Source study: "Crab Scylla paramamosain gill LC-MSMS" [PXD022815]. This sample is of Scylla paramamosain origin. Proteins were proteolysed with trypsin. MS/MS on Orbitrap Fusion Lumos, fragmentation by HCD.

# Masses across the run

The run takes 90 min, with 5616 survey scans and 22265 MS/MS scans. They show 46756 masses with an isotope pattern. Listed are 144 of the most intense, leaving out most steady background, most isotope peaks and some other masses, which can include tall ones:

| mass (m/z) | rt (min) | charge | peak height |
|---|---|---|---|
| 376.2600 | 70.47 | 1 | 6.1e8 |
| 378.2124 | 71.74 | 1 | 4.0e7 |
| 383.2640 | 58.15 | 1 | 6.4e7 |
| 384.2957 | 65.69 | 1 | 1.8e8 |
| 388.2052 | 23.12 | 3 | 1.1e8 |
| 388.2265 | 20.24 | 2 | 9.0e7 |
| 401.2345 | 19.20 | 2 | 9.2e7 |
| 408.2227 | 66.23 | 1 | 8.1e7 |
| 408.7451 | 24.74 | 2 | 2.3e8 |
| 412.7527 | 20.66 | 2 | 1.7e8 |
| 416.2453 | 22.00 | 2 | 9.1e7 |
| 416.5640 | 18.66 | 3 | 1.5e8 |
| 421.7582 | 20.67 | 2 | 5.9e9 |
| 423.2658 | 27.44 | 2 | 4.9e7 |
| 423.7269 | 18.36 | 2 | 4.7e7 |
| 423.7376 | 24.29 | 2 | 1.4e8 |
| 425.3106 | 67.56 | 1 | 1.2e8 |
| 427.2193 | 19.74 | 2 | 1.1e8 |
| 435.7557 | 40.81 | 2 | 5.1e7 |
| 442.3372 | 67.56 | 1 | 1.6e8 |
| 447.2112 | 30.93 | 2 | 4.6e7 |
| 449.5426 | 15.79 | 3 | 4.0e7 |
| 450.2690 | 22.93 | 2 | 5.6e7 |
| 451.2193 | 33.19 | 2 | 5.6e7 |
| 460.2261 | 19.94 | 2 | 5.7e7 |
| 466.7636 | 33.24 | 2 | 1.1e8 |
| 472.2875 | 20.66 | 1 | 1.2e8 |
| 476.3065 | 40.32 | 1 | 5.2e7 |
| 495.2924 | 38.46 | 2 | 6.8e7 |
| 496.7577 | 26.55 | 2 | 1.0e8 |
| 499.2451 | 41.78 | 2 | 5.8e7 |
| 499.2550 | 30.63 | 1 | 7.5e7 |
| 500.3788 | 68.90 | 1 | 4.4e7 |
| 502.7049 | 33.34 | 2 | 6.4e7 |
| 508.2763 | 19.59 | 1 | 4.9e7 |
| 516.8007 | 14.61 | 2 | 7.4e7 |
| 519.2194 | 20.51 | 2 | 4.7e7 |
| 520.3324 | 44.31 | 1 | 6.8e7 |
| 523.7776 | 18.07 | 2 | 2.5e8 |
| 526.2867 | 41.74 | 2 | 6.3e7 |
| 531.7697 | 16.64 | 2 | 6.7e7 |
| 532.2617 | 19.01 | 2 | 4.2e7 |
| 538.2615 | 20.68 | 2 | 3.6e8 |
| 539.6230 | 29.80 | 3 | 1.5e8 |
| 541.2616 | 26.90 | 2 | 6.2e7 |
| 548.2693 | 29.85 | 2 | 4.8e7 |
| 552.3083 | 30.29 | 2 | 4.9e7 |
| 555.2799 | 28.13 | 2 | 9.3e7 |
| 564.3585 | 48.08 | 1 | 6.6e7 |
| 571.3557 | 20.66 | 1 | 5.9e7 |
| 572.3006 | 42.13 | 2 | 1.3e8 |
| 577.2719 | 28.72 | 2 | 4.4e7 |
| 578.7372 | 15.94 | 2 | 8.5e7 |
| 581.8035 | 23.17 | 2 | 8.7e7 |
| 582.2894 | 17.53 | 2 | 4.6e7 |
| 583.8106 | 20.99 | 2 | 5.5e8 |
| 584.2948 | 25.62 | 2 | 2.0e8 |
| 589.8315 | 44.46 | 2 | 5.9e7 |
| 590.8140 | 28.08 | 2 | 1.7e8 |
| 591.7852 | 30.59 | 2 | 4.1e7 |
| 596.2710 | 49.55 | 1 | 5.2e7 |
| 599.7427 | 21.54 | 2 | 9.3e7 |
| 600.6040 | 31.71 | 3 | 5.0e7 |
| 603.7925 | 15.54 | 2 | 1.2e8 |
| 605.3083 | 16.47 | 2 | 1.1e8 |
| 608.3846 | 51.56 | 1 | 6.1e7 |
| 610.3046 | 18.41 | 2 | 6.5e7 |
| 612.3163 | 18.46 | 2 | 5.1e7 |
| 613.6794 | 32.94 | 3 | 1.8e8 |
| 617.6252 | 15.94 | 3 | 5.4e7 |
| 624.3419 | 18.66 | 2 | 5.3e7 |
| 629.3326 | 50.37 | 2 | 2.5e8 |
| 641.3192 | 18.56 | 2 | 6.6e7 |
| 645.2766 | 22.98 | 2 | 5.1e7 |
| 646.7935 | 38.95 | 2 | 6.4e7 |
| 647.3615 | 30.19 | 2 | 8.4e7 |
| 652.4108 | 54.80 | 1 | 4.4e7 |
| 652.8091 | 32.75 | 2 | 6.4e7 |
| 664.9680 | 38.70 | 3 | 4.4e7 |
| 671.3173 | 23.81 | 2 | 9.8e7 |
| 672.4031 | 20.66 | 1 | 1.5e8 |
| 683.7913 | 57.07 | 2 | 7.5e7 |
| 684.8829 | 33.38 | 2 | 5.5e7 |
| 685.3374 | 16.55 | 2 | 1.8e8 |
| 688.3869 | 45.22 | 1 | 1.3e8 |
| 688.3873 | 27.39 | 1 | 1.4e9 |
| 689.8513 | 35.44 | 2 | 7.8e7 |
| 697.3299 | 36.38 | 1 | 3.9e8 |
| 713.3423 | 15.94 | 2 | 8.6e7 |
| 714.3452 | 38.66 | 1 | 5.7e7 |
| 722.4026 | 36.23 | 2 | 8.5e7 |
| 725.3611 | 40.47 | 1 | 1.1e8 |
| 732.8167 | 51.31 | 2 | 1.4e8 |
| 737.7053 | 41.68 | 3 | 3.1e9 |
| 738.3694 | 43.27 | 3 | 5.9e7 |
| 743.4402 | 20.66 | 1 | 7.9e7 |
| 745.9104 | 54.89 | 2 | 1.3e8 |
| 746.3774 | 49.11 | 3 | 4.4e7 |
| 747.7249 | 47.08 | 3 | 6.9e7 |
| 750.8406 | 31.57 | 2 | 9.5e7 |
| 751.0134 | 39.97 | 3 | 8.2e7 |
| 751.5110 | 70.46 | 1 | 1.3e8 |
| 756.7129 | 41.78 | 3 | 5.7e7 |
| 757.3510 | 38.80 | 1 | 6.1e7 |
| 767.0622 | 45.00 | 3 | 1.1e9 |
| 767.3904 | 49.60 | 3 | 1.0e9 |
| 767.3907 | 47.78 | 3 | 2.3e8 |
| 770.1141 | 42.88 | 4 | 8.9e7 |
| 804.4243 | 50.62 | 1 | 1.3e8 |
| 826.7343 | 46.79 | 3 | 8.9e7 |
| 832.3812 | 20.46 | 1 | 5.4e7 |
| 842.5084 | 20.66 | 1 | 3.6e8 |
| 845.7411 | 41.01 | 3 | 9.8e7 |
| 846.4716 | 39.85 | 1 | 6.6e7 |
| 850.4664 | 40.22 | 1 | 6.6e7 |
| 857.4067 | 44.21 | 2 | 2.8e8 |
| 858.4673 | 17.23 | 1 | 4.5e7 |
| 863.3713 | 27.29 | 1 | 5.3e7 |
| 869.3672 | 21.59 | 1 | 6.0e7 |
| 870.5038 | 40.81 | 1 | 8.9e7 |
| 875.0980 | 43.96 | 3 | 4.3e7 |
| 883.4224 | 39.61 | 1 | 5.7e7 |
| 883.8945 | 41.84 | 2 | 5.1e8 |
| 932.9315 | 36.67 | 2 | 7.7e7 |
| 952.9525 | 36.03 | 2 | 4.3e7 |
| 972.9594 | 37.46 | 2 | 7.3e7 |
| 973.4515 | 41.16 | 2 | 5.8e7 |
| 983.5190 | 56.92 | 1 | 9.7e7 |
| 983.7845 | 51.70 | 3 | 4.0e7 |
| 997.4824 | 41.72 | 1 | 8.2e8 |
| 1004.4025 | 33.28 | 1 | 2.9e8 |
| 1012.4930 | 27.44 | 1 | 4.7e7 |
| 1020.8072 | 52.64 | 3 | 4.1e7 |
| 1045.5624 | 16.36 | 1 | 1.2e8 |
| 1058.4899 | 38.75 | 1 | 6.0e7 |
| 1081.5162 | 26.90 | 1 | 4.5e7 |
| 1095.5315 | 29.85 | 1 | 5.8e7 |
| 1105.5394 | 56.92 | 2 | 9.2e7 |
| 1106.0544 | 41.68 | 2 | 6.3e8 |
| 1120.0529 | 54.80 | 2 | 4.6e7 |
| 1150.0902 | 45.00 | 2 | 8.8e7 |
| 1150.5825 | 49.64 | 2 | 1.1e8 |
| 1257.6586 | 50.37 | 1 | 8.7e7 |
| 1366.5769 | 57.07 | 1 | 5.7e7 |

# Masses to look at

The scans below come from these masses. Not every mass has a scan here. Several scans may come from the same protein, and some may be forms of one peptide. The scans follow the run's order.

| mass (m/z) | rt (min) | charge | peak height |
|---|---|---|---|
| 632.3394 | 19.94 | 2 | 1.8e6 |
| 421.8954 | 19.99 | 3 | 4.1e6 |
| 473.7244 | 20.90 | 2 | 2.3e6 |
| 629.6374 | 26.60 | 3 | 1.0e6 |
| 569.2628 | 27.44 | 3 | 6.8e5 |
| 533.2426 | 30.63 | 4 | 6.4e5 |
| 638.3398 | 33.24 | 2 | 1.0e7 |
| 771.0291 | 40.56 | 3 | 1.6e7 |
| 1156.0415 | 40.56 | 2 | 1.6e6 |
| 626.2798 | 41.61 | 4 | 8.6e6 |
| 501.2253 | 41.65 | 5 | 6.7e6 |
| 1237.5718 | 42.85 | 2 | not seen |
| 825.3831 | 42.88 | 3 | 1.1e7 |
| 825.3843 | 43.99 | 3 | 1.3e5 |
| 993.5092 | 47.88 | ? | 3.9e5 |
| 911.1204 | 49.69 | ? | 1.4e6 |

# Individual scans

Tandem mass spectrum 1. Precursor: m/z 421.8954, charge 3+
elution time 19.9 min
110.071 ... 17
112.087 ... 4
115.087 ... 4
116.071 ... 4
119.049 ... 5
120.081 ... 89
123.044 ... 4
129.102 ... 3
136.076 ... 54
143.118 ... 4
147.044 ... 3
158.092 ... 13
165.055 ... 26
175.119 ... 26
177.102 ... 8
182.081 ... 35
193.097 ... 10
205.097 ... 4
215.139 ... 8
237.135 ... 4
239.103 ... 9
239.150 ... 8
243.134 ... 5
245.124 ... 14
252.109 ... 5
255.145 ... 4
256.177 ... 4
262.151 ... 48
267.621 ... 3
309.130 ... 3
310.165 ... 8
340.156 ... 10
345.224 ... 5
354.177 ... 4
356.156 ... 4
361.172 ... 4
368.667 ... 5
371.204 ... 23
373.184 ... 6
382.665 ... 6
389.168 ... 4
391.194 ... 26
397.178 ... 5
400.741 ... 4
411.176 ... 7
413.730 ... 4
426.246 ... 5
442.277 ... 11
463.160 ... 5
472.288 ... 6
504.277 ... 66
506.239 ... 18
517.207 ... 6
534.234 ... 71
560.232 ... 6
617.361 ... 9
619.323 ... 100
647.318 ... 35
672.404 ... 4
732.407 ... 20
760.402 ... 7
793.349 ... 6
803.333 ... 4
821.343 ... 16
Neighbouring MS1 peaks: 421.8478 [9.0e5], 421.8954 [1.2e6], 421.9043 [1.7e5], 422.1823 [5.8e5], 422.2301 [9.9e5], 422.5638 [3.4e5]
Putative peptide: VRDM(+31.99)LILESR 90%
Identified fragments:
m/z 175.119: y1
m/z 262.151: y2
m/z 391.194: y3
m/z 504.277: y4
m/z 617.361: y5
m/z 256.177: b2
m/z 371.204: b3
m/z 534.234: b4
m/z 267.621: b4 2+
m/z 647.318: b5
m/z 760.402: b6
m/z 158.092: y1-NH3
m/z 245.124: y2-NH3
m/z 373.184: y3-H2O
m/z 239.150: b2-NH3
m/z 120.081: b2-NH3 2+
m/z 354.177: b3-NH3
m/z 177.102: b3-H2O 2+
m/z 517.207: b4-NH3
m/z 506.239: a4
m/z 619.323: a5
m/z 732.407: a6
m/z 215.139: internal LE-CO
m/z 243.134: internal LE
m/z 112.087: Imm-R-NH3

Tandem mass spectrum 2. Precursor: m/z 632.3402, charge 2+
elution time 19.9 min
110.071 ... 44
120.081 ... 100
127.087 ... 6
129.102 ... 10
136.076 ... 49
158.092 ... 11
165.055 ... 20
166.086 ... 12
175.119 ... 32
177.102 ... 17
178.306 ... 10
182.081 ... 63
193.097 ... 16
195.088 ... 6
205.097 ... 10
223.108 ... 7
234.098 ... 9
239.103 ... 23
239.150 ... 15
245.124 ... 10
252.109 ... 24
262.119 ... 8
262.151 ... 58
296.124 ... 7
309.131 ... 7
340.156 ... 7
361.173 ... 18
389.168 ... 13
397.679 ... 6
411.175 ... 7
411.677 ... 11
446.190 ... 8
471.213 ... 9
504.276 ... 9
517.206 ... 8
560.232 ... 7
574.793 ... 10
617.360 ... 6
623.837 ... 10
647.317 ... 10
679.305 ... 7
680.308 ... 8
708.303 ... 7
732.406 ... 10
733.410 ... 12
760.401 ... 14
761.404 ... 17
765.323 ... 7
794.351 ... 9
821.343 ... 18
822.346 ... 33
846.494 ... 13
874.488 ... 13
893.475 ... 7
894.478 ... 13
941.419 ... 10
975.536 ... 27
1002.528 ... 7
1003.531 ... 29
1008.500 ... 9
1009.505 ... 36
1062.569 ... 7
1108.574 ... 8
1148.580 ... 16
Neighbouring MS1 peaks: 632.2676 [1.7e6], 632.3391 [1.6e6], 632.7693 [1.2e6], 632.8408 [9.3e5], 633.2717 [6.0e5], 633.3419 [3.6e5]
The same neutral mass as scan 1, in a different charge state and at about the same time. The peaks in common include scan 1's b5, b6, y1, y2, y4 and y5.
Putative peptide: VRDM(+31.99)LILESR 90%
Identified fragments:
m/z 175.119: y1
m/z 262.151: y2
m/z 504.276: y4
m/z 617.360: y5
m/z 893.475: y7
m/z 1008.500: y8
m/z 647.317: b5
m/z 760.401: b6
m/z 1002.528: b8
m/z 158.092: y1-NH3
m/z 245.124: y2-NH3
m/z 239.150: b2-NH3
m/z 517.206: b4-NH3
m/z 732.406: a6

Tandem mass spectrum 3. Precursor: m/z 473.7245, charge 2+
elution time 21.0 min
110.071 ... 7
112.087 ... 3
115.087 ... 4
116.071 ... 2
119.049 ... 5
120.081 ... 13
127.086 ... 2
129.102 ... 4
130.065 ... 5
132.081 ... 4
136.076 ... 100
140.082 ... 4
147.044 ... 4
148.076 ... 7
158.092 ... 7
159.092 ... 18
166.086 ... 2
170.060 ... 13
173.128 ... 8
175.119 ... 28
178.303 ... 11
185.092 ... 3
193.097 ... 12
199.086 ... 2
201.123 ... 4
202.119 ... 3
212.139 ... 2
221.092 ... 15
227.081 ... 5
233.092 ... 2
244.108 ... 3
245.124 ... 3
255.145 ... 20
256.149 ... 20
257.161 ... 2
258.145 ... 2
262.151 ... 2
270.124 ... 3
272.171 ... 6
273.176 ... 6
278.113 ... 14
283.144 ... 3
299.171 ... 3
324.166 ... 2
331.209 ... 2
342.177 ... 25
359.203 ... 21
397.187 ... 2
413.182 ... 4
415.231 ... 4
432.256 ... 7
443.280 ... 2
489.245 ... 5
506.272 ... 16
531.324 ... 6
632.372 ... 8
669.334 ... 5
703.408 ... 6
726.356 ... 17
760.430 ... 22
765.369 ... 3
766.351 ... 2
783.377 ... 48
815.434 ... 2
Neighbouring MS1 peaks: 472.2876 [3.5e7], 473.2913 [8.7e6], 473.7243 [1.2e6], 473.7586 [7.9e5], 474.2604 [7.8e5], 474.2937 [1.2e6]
Putative peptide: YGGYFPSR 99%
Identified fragments:
m/z 175.119: y1
m/z 262.151: y2
m/z 359.203: y3
m/z 506.272: y4
m/z 669.334: y5
m/z 726.356: y6
m/z 783.377: y7
m/z 221.092: b2
m/z 278.113: b3
m/z 158.092: y1-NH3
m/z 245.124: y2-NH3
m/z 342.177: y3-NH3
m/z 489.245: y4-NH3
m/z 765.369: y7-H2O
m/z 766.351: y7-NH3
m/z 193.097: a2
m/z 185.092: internal PS
m/z 112.087: Imm-R-NH3
m/z 120.081: Imm-F
m/z 136.076: Imm-Y

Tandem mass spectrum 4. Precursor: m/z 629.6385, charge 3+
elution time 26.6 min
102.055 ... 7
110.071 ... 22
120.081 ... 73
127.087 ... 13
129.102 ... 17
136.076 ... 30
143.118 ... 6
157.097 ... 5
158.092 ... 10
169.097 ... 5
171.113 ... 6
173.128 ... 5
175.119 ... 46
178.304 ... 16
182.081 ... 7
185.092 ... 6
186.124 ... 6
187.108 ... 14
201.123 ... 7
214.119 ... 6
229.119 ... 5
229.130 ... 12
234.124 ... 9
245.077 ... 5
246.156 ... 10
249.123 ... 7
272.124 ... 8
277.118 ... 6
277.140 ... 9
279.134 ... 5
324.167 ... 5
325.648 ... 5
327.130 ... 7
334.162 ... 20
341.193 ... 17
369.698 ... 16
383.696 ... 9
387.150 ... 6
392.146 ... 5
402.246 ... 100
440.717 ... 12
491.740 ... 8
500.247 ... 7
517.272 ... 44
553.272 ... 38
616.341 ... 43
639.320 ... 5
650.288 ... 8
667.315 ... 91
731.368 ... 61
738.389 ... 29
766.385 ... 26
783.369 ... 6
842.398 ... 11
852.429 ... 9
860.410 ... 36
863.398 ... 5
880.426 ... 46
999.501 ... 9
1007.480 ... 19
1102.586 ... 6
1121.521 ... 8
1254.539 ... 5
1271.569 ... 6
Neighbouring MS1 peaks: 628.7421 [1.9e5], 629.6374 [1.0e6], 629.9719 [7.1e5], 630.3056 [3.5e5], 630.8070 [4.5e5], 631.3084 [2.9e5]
Putative peptide: PSRPDNVNFEDVDGVAR 99%
Identified fragments:
m/z 175.119: y1
m/z 246.156: y2
m/z 402.246: y4
m/z 517.272: y5
m/z 616.341: y6
m/z 731.368: y7
m/z 860.410: y8
m/z 1007.480: y9
m/z 1121.521: y10
m/z 185.092: b2
m/z 341.193: b3
m/z 553.272: b5
m/z 277.140: b5 2+
m/z 667.315: b6
m/z 334.162: b6 2+
m/z 766.385: b7
m/z 383.696: b7 2+
m/z 880.426: b8
m/z 440.717: b8 2+
m/z 1271.569: b11
m/z 158.092: y1-NH3
m/z 229.130: y2-NH3
m/z 500.247: y5-NH3
m/z 842.398: y8-H2O
m/z 324.167: b3-NH3
m/z 650.288: b6-NH3
m/z 325.648: b6-NH3 2+
m/z 863.398: b8-NH3
m/z 1254.539: b11-NH3
m/z 157.097: a2
m/z 639.320: a6
m/z 738.389: a7
m/z 852.429: a8
m/z 143.118: internal VA-CO
m/z 171.113: internal VA
m/z 186.124: internal NV-CO
m/z 214.119: internal NV
m/z 245.077: internal ED
m/z 249.123: internal FE-CO
m/z 272.124: internal VDG
m/z 277.118: internal FE
m/z 327.130: internal PDN
m/z 387.150: internal DVDG
m/z 392.146: internal FED
m/z 102.055: Imm-E
m/z 120.081: Imm-F

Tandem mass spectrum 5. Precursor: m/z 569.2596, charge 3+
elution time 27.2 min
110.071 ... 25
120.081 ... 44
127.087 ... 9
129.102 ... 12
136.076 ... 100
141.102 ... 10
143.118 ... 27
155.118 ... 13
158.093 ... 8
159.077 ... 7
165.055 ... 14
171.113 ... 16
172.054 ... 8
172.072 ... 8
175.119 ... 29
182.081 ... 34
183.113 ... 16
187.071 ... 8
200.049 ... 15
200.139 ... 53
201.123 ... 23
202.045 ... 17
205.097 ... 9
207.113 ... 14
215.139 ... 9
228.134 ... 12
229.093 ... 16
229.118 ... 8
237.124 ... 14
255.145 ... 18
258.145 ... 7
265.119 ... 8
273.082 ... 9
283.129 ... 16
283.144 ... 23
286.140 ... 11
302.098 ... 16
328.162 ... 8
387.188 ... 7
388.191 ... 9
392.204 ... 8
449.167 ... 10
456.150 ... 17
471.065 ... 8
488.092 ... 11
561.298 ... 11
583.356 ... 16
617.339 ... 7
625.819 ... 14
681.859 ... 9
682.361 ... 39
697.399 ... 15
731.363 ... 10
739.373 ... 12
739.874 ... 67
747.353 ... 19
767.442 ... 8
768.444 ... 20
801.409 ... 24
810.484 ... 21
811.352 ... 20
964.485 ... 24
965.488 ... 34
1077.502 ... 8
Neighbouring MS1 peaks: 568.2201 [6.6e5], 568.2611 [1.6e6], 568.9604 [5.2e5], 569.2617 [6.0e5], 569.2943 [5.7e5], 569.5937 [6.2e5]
Putative peptide: VAYFGEDIGM(+15.99)NTHHV 60%
Identified fragments:
m/z 255.145: y2
m/z 392.204: y3
m/z 811.352: y7
m/z 171.113: b2
m/z 747.353: y7-CH4SO
m/z 143.118: a2
m/z 286.140: internal DIG
m/z 302.098: internal GED
m/z 449.167: internal FGED
m/z 110.071: Imm-H
m/z 120.081: Imm-F
m/z 136.076: Imm-Y

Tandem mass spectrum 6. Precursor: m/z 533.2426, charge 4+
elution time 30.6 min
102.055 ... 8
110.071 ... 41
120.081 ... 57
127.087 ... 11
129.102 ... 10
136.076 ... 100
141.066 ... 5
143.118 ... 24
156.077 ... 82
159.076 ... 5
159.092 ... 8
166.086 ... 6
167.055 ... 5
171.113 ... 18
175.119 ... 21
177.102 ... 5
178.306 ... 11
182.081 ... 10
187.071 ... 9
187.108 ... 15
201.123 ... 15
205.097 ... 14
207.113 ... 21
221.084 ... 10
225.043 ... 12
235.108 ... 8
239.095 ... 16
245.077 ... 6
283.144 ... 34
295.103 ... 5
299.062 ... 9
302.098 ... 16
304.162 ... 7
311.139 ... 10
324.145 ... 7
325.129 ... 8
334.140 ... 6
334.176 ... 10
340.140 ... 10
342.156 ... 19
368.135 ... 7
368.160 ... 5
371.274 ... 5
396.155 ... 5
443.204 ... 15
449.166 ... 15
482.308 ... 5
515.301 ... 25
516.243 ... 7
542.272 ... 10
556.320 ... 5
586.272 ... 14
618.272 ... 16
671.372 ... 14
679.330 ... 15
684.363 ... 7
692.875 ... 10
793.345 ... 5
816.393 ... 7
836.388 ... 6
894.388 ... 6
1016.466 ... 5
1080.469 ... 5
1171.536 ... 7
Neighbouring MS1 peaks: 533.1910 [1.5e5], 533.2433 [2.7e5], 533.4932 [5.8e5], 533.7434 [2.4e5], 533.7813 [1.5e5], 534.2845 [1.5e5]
Putative peptide: VAYFGEDIGM(+15.99)NTHHVTWH 99%
Identified fragments:
m/z 156.077: y1
m/z 342.156: y2
m/z 443.204: y3
m/z 542.272: y4
m/z 679.330: y5
m/z 816.393: y6
m/z 516.243: y8 2+
m/z 618.272: y10 2+
m/z 171.113: b2
m/z 334.176: b3
m/z 324.145: y2-H2O
m/z 1171.536: y10-CH4SO
m/z 586.272: y10-CH4SO 2+
m/z 143.118: a2
m/z 159.076: internal GE-CO
m/z 177.102: internal FG-CO
m/z 187.071: internal GE
m/z 201.123: internal VT
m/z 205.097: internal FG
m/z 207.113: internal AY-CO
m/z 235.108: internal AY
m/z 245.077: internal ED
m/z 283.144: internal YF-CO
m/z 302.098: internal GED
m/z 311.139: internal YF
m/z 334.140: internal FGE
m/z 368.160: internal YFG
m/z 449.166: internal FGED
m/z 102.055: Imm-E
m/z 110.071: Imm-H
m/z 120.081: Imm-F
m/z 136.076: Imm-Y
m/z 159.092: Imm-W

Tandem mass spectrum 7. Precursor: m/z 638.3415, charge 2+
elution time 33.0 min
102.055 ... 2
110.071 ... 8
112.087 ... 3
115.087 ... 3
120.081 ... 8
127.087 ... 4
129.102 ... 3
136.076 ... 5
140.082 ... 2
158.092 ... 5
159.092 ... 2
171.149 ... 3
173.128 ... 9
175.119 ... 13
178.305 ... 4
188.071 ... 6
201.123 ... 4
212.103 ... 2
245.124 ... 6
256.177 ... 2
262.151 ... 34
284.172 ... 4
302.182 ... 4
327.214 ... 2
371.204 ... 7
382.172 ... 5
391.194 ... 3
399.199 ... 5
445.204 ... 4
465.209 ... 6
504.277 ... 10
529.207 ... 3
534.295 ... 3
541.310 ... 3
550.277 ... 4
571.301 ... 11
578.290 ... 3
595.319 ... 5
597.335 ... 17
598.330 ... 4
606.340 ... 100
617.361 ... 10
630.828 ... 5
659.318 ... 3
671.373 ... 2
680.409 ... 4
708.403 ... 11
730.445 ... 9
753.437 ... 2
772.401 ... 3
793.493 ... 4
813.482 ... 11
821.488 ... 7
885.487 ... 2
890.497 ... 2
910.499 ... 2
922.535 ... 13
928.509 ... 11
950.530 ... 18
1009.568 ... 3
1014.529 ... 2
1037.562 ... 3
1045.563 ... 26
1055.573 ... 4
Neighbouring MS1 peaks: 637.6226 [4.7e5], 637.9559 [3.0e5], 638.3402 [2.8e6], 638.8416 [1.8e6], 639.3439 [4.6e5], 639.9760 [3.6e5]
Against scan 2, the neutral mass is about 12.00 Da heavier. The peaks in common include that scan's y1, y2, y4 and y5. Moved by the same mass: that scan's b5 to 659.318, b6 to 772.401, b8 to 1014.529.
Putative peptide: (+27.99)-VRDM(+15.99)LILESR 85%
Identified fragments:
m/z 175.119: y1
m/z 262.151: y2
m/z 391.194: y3
m/z 504.277: y4
m/z 617.361: y5
m/z 730.445: y6
m/z 284.172: b2
m/z 399.199: b3
m/z 659.318: b5
m/z 772.401: b6
m/z 885.487: b7
m/z 1014.529: b8
m/z 158.092: y1-NH3
m/z 245.124: y2-NH3
m/z 813.482: y7-CH4SO
m/z 928.509: y8-CH4SO
m/z 382.172: b3-NH3
m/z 529.207: b4-NH3
m/z 595.319: b5-CH4SO
m/z 708.403: b6-CH4SO
m/z 821.488: b7-CH4SO
m/z 950.530: b8-CH4SO
m/z 1037.562: b9-CH4SO
m/z 256.177: a2
m/z 371.204: a3
m/z 606.340: prec-CH4SO 2+
m/z 102.055: Imm-E
m/z 112.087: Imm-R-NH3

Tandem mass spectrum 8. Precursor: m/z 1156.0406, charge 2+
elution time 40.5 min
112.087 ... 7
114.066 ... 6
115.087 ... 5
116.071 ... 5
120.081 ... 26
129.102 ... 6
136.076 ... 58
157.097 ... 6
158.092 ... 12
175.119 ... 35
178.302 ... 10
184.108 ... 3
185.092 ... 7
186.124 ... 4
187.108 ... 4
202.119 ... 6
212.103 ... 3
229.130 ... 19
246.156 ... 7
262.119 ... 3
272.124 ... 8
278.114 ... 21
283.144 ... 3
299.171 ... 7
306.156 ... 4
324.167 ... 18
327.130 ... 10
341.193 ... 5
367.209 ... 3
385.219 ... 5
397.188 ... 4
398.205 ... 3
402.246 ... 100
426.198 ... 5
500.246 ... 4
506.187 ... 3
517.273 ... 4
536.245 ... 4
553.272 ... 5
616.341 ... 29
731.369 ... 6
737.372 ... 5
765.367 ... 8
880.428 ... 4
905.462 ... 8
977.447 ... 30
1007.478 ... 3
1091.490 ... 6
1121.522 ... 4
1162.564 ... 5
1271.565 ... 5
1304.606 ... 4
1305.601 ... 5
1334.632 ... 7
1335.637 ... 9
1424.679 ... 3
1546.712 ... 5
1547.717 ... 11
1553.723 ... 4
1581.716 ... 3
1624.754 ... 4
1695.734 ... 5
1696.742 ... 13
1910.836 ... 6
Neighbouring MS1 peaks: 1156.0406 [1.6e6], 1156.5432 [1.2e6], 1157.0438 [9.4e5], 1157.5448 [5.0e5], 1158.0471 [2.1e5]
Compared with scan 4, this peptide measures about 424.17 Da heavier. Shared peaks include scan 4's y1, y2, y4, y5, y6, y7, y9 and y10. Moved by the same mass: that scan's b3 to 765.367 (b7 here), b5 to 977.447 (b9 here), b6 to 1091.490 (b10 here), b8 to 1304.606 (b12 here), b11 to 1695.734 (b15 here).
Putative peptide: GGYFPSRPDNVNFEDVDGVAR 99%
Identified fragments:
m/z 175.119: y1
m/z 246.156: y2
m/z 402.246: y4
m/z 517.273: y5
m/z 616.341: y6
m/z 731.369: y7
m/z 1007.478: y9
m/z 1121.522: y10
m/z 1334.632: y12
m/z 1546.712: y14
m/z 278.114: b3
m/z 765.367: b7
m/z 977.447: b9
m/z 1091.490: b10
m/z 1304.606: b12
m/z 1695.734: b15
m/z 158.092: y1-NH3
m/z 229.130: y2-NH3
m/z 385.219: y4-NH3
m/z 500.246: y5-NH3
m/z 737.372: a7
m/z 129.102: internal GV-CO
m/z 157.097: internal GV
m/z 185.092: internal PS
m/z 262.119: internal NF
m/z 272.124: internal VDG
m/z 327.130: internal PDN
m/z 341.193: internal PSR
m/z 426.198: internal PDNV
m/z 506.187: internal NFED
m/z 553.272: internal PSRPD
m/z 112.087: Imm-R-NH3
m/z 120.081: Imm-F
m/z 136.076: Imm-Y
m/z 1305.601: b12 M+1
m/z 1335.637: y12 M+1

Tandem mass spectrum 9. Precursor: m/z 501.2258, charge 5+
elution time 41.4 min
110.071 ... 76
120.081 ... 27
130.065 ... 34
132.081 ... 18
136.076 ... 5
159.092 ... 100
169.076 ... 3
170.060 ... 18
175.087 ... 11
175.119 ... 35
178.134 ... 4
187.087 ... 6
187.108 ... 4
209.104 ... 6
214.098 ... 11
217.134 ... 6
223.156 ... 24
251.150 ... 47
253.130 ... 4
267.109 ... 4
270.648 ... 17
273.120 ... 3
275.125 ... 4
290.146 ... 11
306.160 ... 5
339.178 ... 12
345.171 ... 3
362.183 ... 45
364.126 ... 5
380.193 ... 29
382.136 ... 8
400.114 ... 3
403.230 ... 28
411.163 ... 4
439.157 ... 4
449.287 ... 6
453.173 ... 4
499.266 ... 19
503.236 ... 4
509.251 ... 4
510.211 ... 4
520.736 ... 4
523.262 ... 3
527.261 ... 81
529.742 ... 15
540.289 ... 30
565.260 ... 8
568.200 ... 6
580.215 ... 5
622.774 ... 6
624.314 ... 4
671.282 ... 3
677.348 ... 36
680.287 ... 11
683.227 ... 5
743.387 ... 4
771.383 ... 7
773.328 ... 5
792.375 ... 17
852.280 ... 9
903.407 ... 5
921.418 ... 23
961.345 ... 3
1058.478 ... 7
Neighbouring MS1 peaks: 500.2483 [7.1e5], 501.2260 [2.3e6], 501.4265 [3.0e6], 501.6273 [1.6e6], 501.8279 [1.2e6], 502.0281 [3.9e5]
Putative peptide: HLEFPFWWDDAHEDHHIDR 99%
Identified fragments:
m/z 175.119: y1
m/z 290.146: y2
m/z 403.230: y3
m/z 540.289: y4
m/z 270.648: y4 2+
m/z 677.348: y5
m/z 339.178: y5 2+
m/z 792.375: y6
m/z 921.418: y7
m/z 1058.478: y8
m/z 529.742: y8 2+
m/z 565.260: y9 2+
m/z 622.774: y10 2+
m/z 680.287: y11 2+
m/z 773.328: y12 2+
m/z 251.150: b2
m/z 380.193: b3
m/z 527.261: b4
m/z 624.314: b5
m/z 771.383: b6
m/z 273.120: y2-NH3
m/z 523.262: y4-NH3
m/z 903.407: y7-H2O
m/z 520.736: y8-H2O 2+
m/z 671.282: y11-H2O 2+
m/z 362.183: b3-H2O
m/z 509.251: b4-H2O
m/z 223.156: a2
m/z 499.266: a4
m/z 743.387: a6
m/z 209.104: internal AH
m/z 267.109: internal HE
m/z 275.125: internal HH
m/z 364.126: internal HED-H2O
m/z 382.136: internal HED
m/z 439.157: internal DDAH
m/z 453.173: internal DAHE
m/z 503.236: internal DHHI
m/z 110.071: Imm-H
m/z 120.081: Imm-F
m/z 159.092: Imm-W

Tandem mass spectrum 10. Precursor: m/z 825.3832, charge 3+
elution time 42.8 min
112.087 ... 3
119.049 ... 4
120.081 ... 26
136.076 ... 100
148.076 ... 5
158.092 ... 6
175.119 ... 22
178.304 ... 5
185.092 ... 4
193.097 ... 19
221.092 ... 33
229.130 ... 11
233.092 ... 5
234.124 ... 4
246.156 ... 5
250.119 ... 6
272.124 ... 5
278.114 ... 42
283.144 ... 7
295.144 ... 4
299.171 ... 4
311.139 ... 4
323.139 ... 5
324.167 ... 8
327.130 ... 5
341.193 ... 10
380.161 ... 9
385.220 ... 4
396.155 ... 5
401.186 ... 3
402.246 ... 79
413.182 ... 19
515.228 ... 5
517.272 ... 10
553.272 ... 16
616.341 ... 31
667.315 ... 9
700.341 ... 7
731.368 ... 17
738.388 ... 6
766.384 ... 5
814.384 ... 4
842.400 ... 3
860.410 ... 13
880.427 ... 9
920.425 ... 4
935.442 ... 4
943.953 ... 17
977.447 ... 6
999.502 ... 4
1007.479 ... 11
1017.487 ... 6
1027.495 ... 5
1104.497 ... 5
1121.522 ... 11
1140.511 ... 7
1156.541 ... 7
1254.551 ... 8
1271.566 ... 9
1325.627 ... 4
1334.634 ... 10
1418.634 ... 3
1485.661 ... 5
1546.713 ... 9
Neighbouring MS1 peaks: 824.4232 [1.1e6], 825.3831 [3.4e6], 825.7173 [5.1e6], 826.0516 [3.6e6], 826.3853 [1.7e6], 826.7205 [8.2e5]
Compared with scan 8, this peptide measures about 163.06 Da heavier. Shared peaks include scan 8's y4, y5, y6, y7, y9, y10, y12 and y14. Moved by the same mass: scan 8's b9 to 1140.511 (b10 here), b10 to 1254.551 (b11 here).
Putative peptide: YGGYFPSRPDNVNFEDVDGVAR 99%
Identified fragments:
m/z 175.119: y1
m/z 246.156: y2
m/z 402.246: y4
m/z 517.272: y5
m/z 616.341: y6
m/z 731.368: y7
m/z 860.410: y8
m/z 1007.479: y9
m/z 1121.522: y10
m/z 1334.634: y12
m/z 1546.713: y14
m/z 943.953: y17 2+
m/z 1017.487: y18 2+
m/z 221.092: b2
m/z 278.114: b3
m/z 1140.511: b10
m/z 1254.551: b11
m/z 158.092: y1-NH3
m/z 229.130: y2-NH3
m/z 385.220: y4-NH3
m/z 842.400: y8-H2O
m/z 1104.497: y10-NH3
m/z 935.442: y17-NH3 2+
m/z 193.097: a2
m/z 250.119: a3
m/z 185.092: internal PS
m/z 272.124: internal VDG
m/z 283.144: internal YF-CO
m/z 311.139: internal YF
m/z 327.130: internal PDN
m/z 341.193: internal PSR
m/z 553.272: internal PSRPD
m/z 667.315: internal PSRPDN
m/z 112.087: Imm-R-NH3
m/z 120.081: Imm-F
m/z 136.076: Imm-Y

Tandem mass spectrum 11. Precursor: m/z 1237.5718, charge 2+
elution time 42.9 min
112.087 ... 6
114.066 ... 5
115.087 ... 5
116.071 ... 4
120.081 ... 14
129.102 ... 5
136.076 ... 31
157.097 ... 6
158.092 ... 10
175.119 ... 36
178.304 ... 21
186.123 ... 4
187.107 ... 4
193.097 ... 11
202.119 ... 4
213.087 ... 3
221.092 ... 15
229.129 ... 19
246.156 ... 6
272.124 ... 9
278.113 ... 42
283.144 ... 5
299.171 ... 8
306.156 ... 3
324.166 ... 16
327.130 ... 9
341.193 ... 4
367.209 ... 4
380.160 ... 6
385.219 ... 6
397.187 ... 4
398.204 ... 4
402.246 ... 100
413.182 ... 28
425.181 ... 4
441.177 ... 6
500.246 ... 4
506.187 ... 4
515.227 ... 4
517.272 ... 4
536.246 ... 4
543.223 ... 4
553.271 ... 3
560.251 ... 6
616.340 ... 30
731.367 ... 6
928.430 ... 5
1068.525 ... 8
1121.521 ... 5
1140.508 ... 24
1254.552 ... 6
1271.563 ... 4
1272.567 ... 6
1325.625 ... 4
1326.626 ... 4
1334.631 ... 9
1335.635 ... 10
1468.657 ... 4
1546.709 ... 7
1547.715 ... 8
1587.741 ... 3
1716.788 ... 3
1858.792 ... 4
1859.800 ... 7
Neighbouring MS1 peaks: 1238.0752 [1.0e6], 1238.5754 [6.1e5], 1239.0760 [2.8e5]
The same neutral mass as scan 10, at another charge and at about the same time. Recurring here: that scan's y2, y4, y5, y6, y7, y10, y12 and y14.
Putative peptide: YGGYFPSRPDNVNFEDVDGVAR 99%
Identified fragments:
m/z 175.119: y1
m/z 246.156: y2
m/z 402.246: y4
m/z 517.272: y5
m/z 616.340: y6
m/z 731.367: y7
m/z 1121.521: y10
m/z 1334.631: y12
m/z 1546.709: y14
m/z 221.092: b2
m/z 278.113: b3
m/z 441.177: b4
m/z 928.430: b8
m/z 1140.508: b10
m/z 1254.552: b11
m/z 1858.792: b16
m/z 158.092: y1-NH3
m/z 229.129: y2-NH3
m/z 385.219: y4-NH3
m/z 500.246: y5-NH3
m/z 193.097: a2
m/z 413.182: a4
m/z 129.102: internal GV-CO
m/z 157.097: internal GV
m/z 213.087: internal PD
m/z 272.124: internal VDG
m/z 327.130: internal PDN
m/z 341.193: internal PSR
m/z 425.181: internal GGYF
m/z 506.187: internal NFED
m/z 553.271: internal PSRPD
m/z 112.087: Imm-R-NH3
m/z 120.081: Imm-F
m/z 136.076: Imm-Y
m/z 1335.635: y12 M+1
m/z 1547.715: y14 M+1
m/z 1859.800: b16 M+1

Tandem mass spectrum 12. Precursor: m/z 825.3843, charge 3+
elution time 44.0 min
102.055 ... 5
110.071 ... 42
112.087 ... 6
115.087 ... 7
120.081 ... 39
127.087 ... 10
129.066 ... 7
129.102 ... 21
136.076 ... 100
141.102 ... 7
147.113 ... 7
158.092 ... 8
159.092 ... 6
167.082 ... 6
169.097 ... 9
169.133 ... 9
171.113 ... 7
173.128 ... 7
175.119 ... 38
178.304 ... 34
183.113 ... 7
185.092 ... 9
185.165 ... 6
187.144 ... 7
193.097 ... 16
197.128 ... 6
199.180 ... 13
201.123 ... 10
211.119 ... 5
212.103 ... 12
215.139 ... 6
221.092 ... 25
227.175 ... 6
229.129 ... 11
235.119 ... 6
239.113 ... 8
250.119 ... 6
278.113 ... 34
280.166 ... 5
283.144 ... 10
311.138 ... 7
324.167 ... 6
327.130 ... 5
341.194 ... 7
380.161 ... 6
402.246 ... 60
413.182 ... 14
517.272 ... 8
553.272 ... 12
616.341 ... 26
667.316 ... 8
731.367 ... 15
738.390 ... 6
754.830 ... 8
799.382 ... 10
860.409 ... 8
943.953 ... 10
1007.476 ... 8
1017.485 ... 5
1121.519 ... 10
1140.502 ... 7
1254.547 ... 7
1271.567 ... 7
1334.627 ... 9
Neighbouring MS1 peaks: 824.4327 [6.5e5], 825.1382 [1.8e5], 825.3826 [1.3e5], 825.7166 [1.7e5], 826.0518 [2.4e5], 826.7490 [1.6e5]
The same neutral mass as scan 11, in a different charge state. The peaks in common include scan 11's b11, y1, y4, y5, y6, y7, y10 and y12.
Putative peptide: YGGYFPSRPDNVNFEDVDGVAR 99%
Identified fragments:
m/z 175.119: y1
m/z 402.246: y4
m/z 517.272: y5
m/z 616.341: y6
m/z 731.367: y7
m/z 860.409: y8
m/z 1007.476: y9
m/z 1121.519: y10
m/z 1334.627: y12
m/z 943.953: y17 2+
m/z 1017.485: y18 2+
m/z 221.092: b2
m/z 278.113: b3
m/z 1140.502: b10
m/z 1254.547: b11
m/z 158.092: y1-NH3
m/z 229.129: y2-NH3
m/z 193.097: a2
m/z 250.119: a3
m/z 167.082: internal PS-H2O
m/z 171.113: internal VA
m/z 185.092: internal PS
m/z 283.144: internal YF-CO
m/z 311.138: internal YF
m/z 327.130: internal PDN
m/z 341.194: internal PSR
m/z 553.272: internal PSRPD
m/z 667.316: internal PSRPDN
m/z 102.055: Imm-E
m/z 112.087: Imm-R-NH3
m/z 120.081: Imm-F
m/z 136.076: Imm-Y

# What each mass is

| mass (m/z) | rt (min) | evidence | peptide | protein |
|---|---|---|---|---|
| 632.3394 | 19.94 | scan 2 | VRDM(+31.99)LILESR | Hemocyanin subunit 1 (A0A0U1ZVT9) |
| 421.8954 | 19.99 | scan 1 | VRDM(+31.99)LILESR | Hemocyanin subunit 1 (A0A0U1ZVT9) |
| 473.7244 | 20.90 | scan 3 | YGGYFPSR | Hemocyanin subunit 1 (A0A0U1ZVT9) |
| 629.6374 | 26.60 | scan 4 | PSRPDNVNFEDVDGVAR | Hemocyanin subunit 1 (A0A0U1ZVT9) |
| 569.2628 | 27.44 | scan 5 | VAYFGEDIGM(+15.99)NTHHV (uncertain) | Hemocyanin subunit 1 (A0A0U1ZVT9), if the peptide is right |
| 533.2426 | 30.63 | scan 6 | VAYFGEDIGM(+15.99)NTHHVTWH | Hemocyanin subunit 1 (A0A0U1ZVT9) |
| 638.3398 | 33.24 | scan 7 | (+27.99)-VRDM(+15.99)LILESR | Hemocyanin subunit 1 (A0A0U1ZVT9) |
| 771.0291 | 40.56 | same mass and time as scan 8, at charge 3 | GGYFPSRPDNVNFEDVDGVAR | Hemocyanin subunit 1 (A0A0U1ZVT9) |
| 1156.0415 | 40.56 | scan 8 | GGYFPSRPDNVNFEDVDGVAR | Hemocyanin subunit 1 (A0A0U1ZVT9) |
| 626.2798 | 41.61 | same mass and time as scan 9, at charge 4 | HLEFPFWWDDAHEDHHIDR | Hemocyanin subunit 1 (A0A0U1ZVT9) |
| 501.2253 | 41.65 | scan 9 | HLEFPFWWDDAHEDHHIDR | Hemocyanin subunit 1 (A0A0U1ZVT9) |
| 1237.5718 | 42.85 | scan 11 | YGGYFPSRPDNVNFEDVDGVAR | Hemocyanin subunit 1 (A0A0U1ZVT9) |
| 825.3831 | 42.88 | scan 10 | YGGYFPSRPDNVNFEDVDGVAR | Hemocyanin subunit 1 (A0A0U1ZVT9) |
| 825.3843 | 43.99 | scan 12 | YGGYFPSRPDNVNFEDVDGVAR | Hemocyanin subunit 1 (A0A0U1ZVT9) |
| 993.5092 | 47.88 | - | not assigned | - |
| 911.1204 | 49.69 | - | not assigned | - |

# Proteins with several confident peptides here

- Scans 1, 2, 3, 4, 6, 7, 8, 9, 10, 11 and 12: 7 peptides of Hemocyanin subunit 1 (A0A0U1ZVT9). These scans cover residues 203-238 and 287-318 of its 676 residues. Scan 5 may belong here too.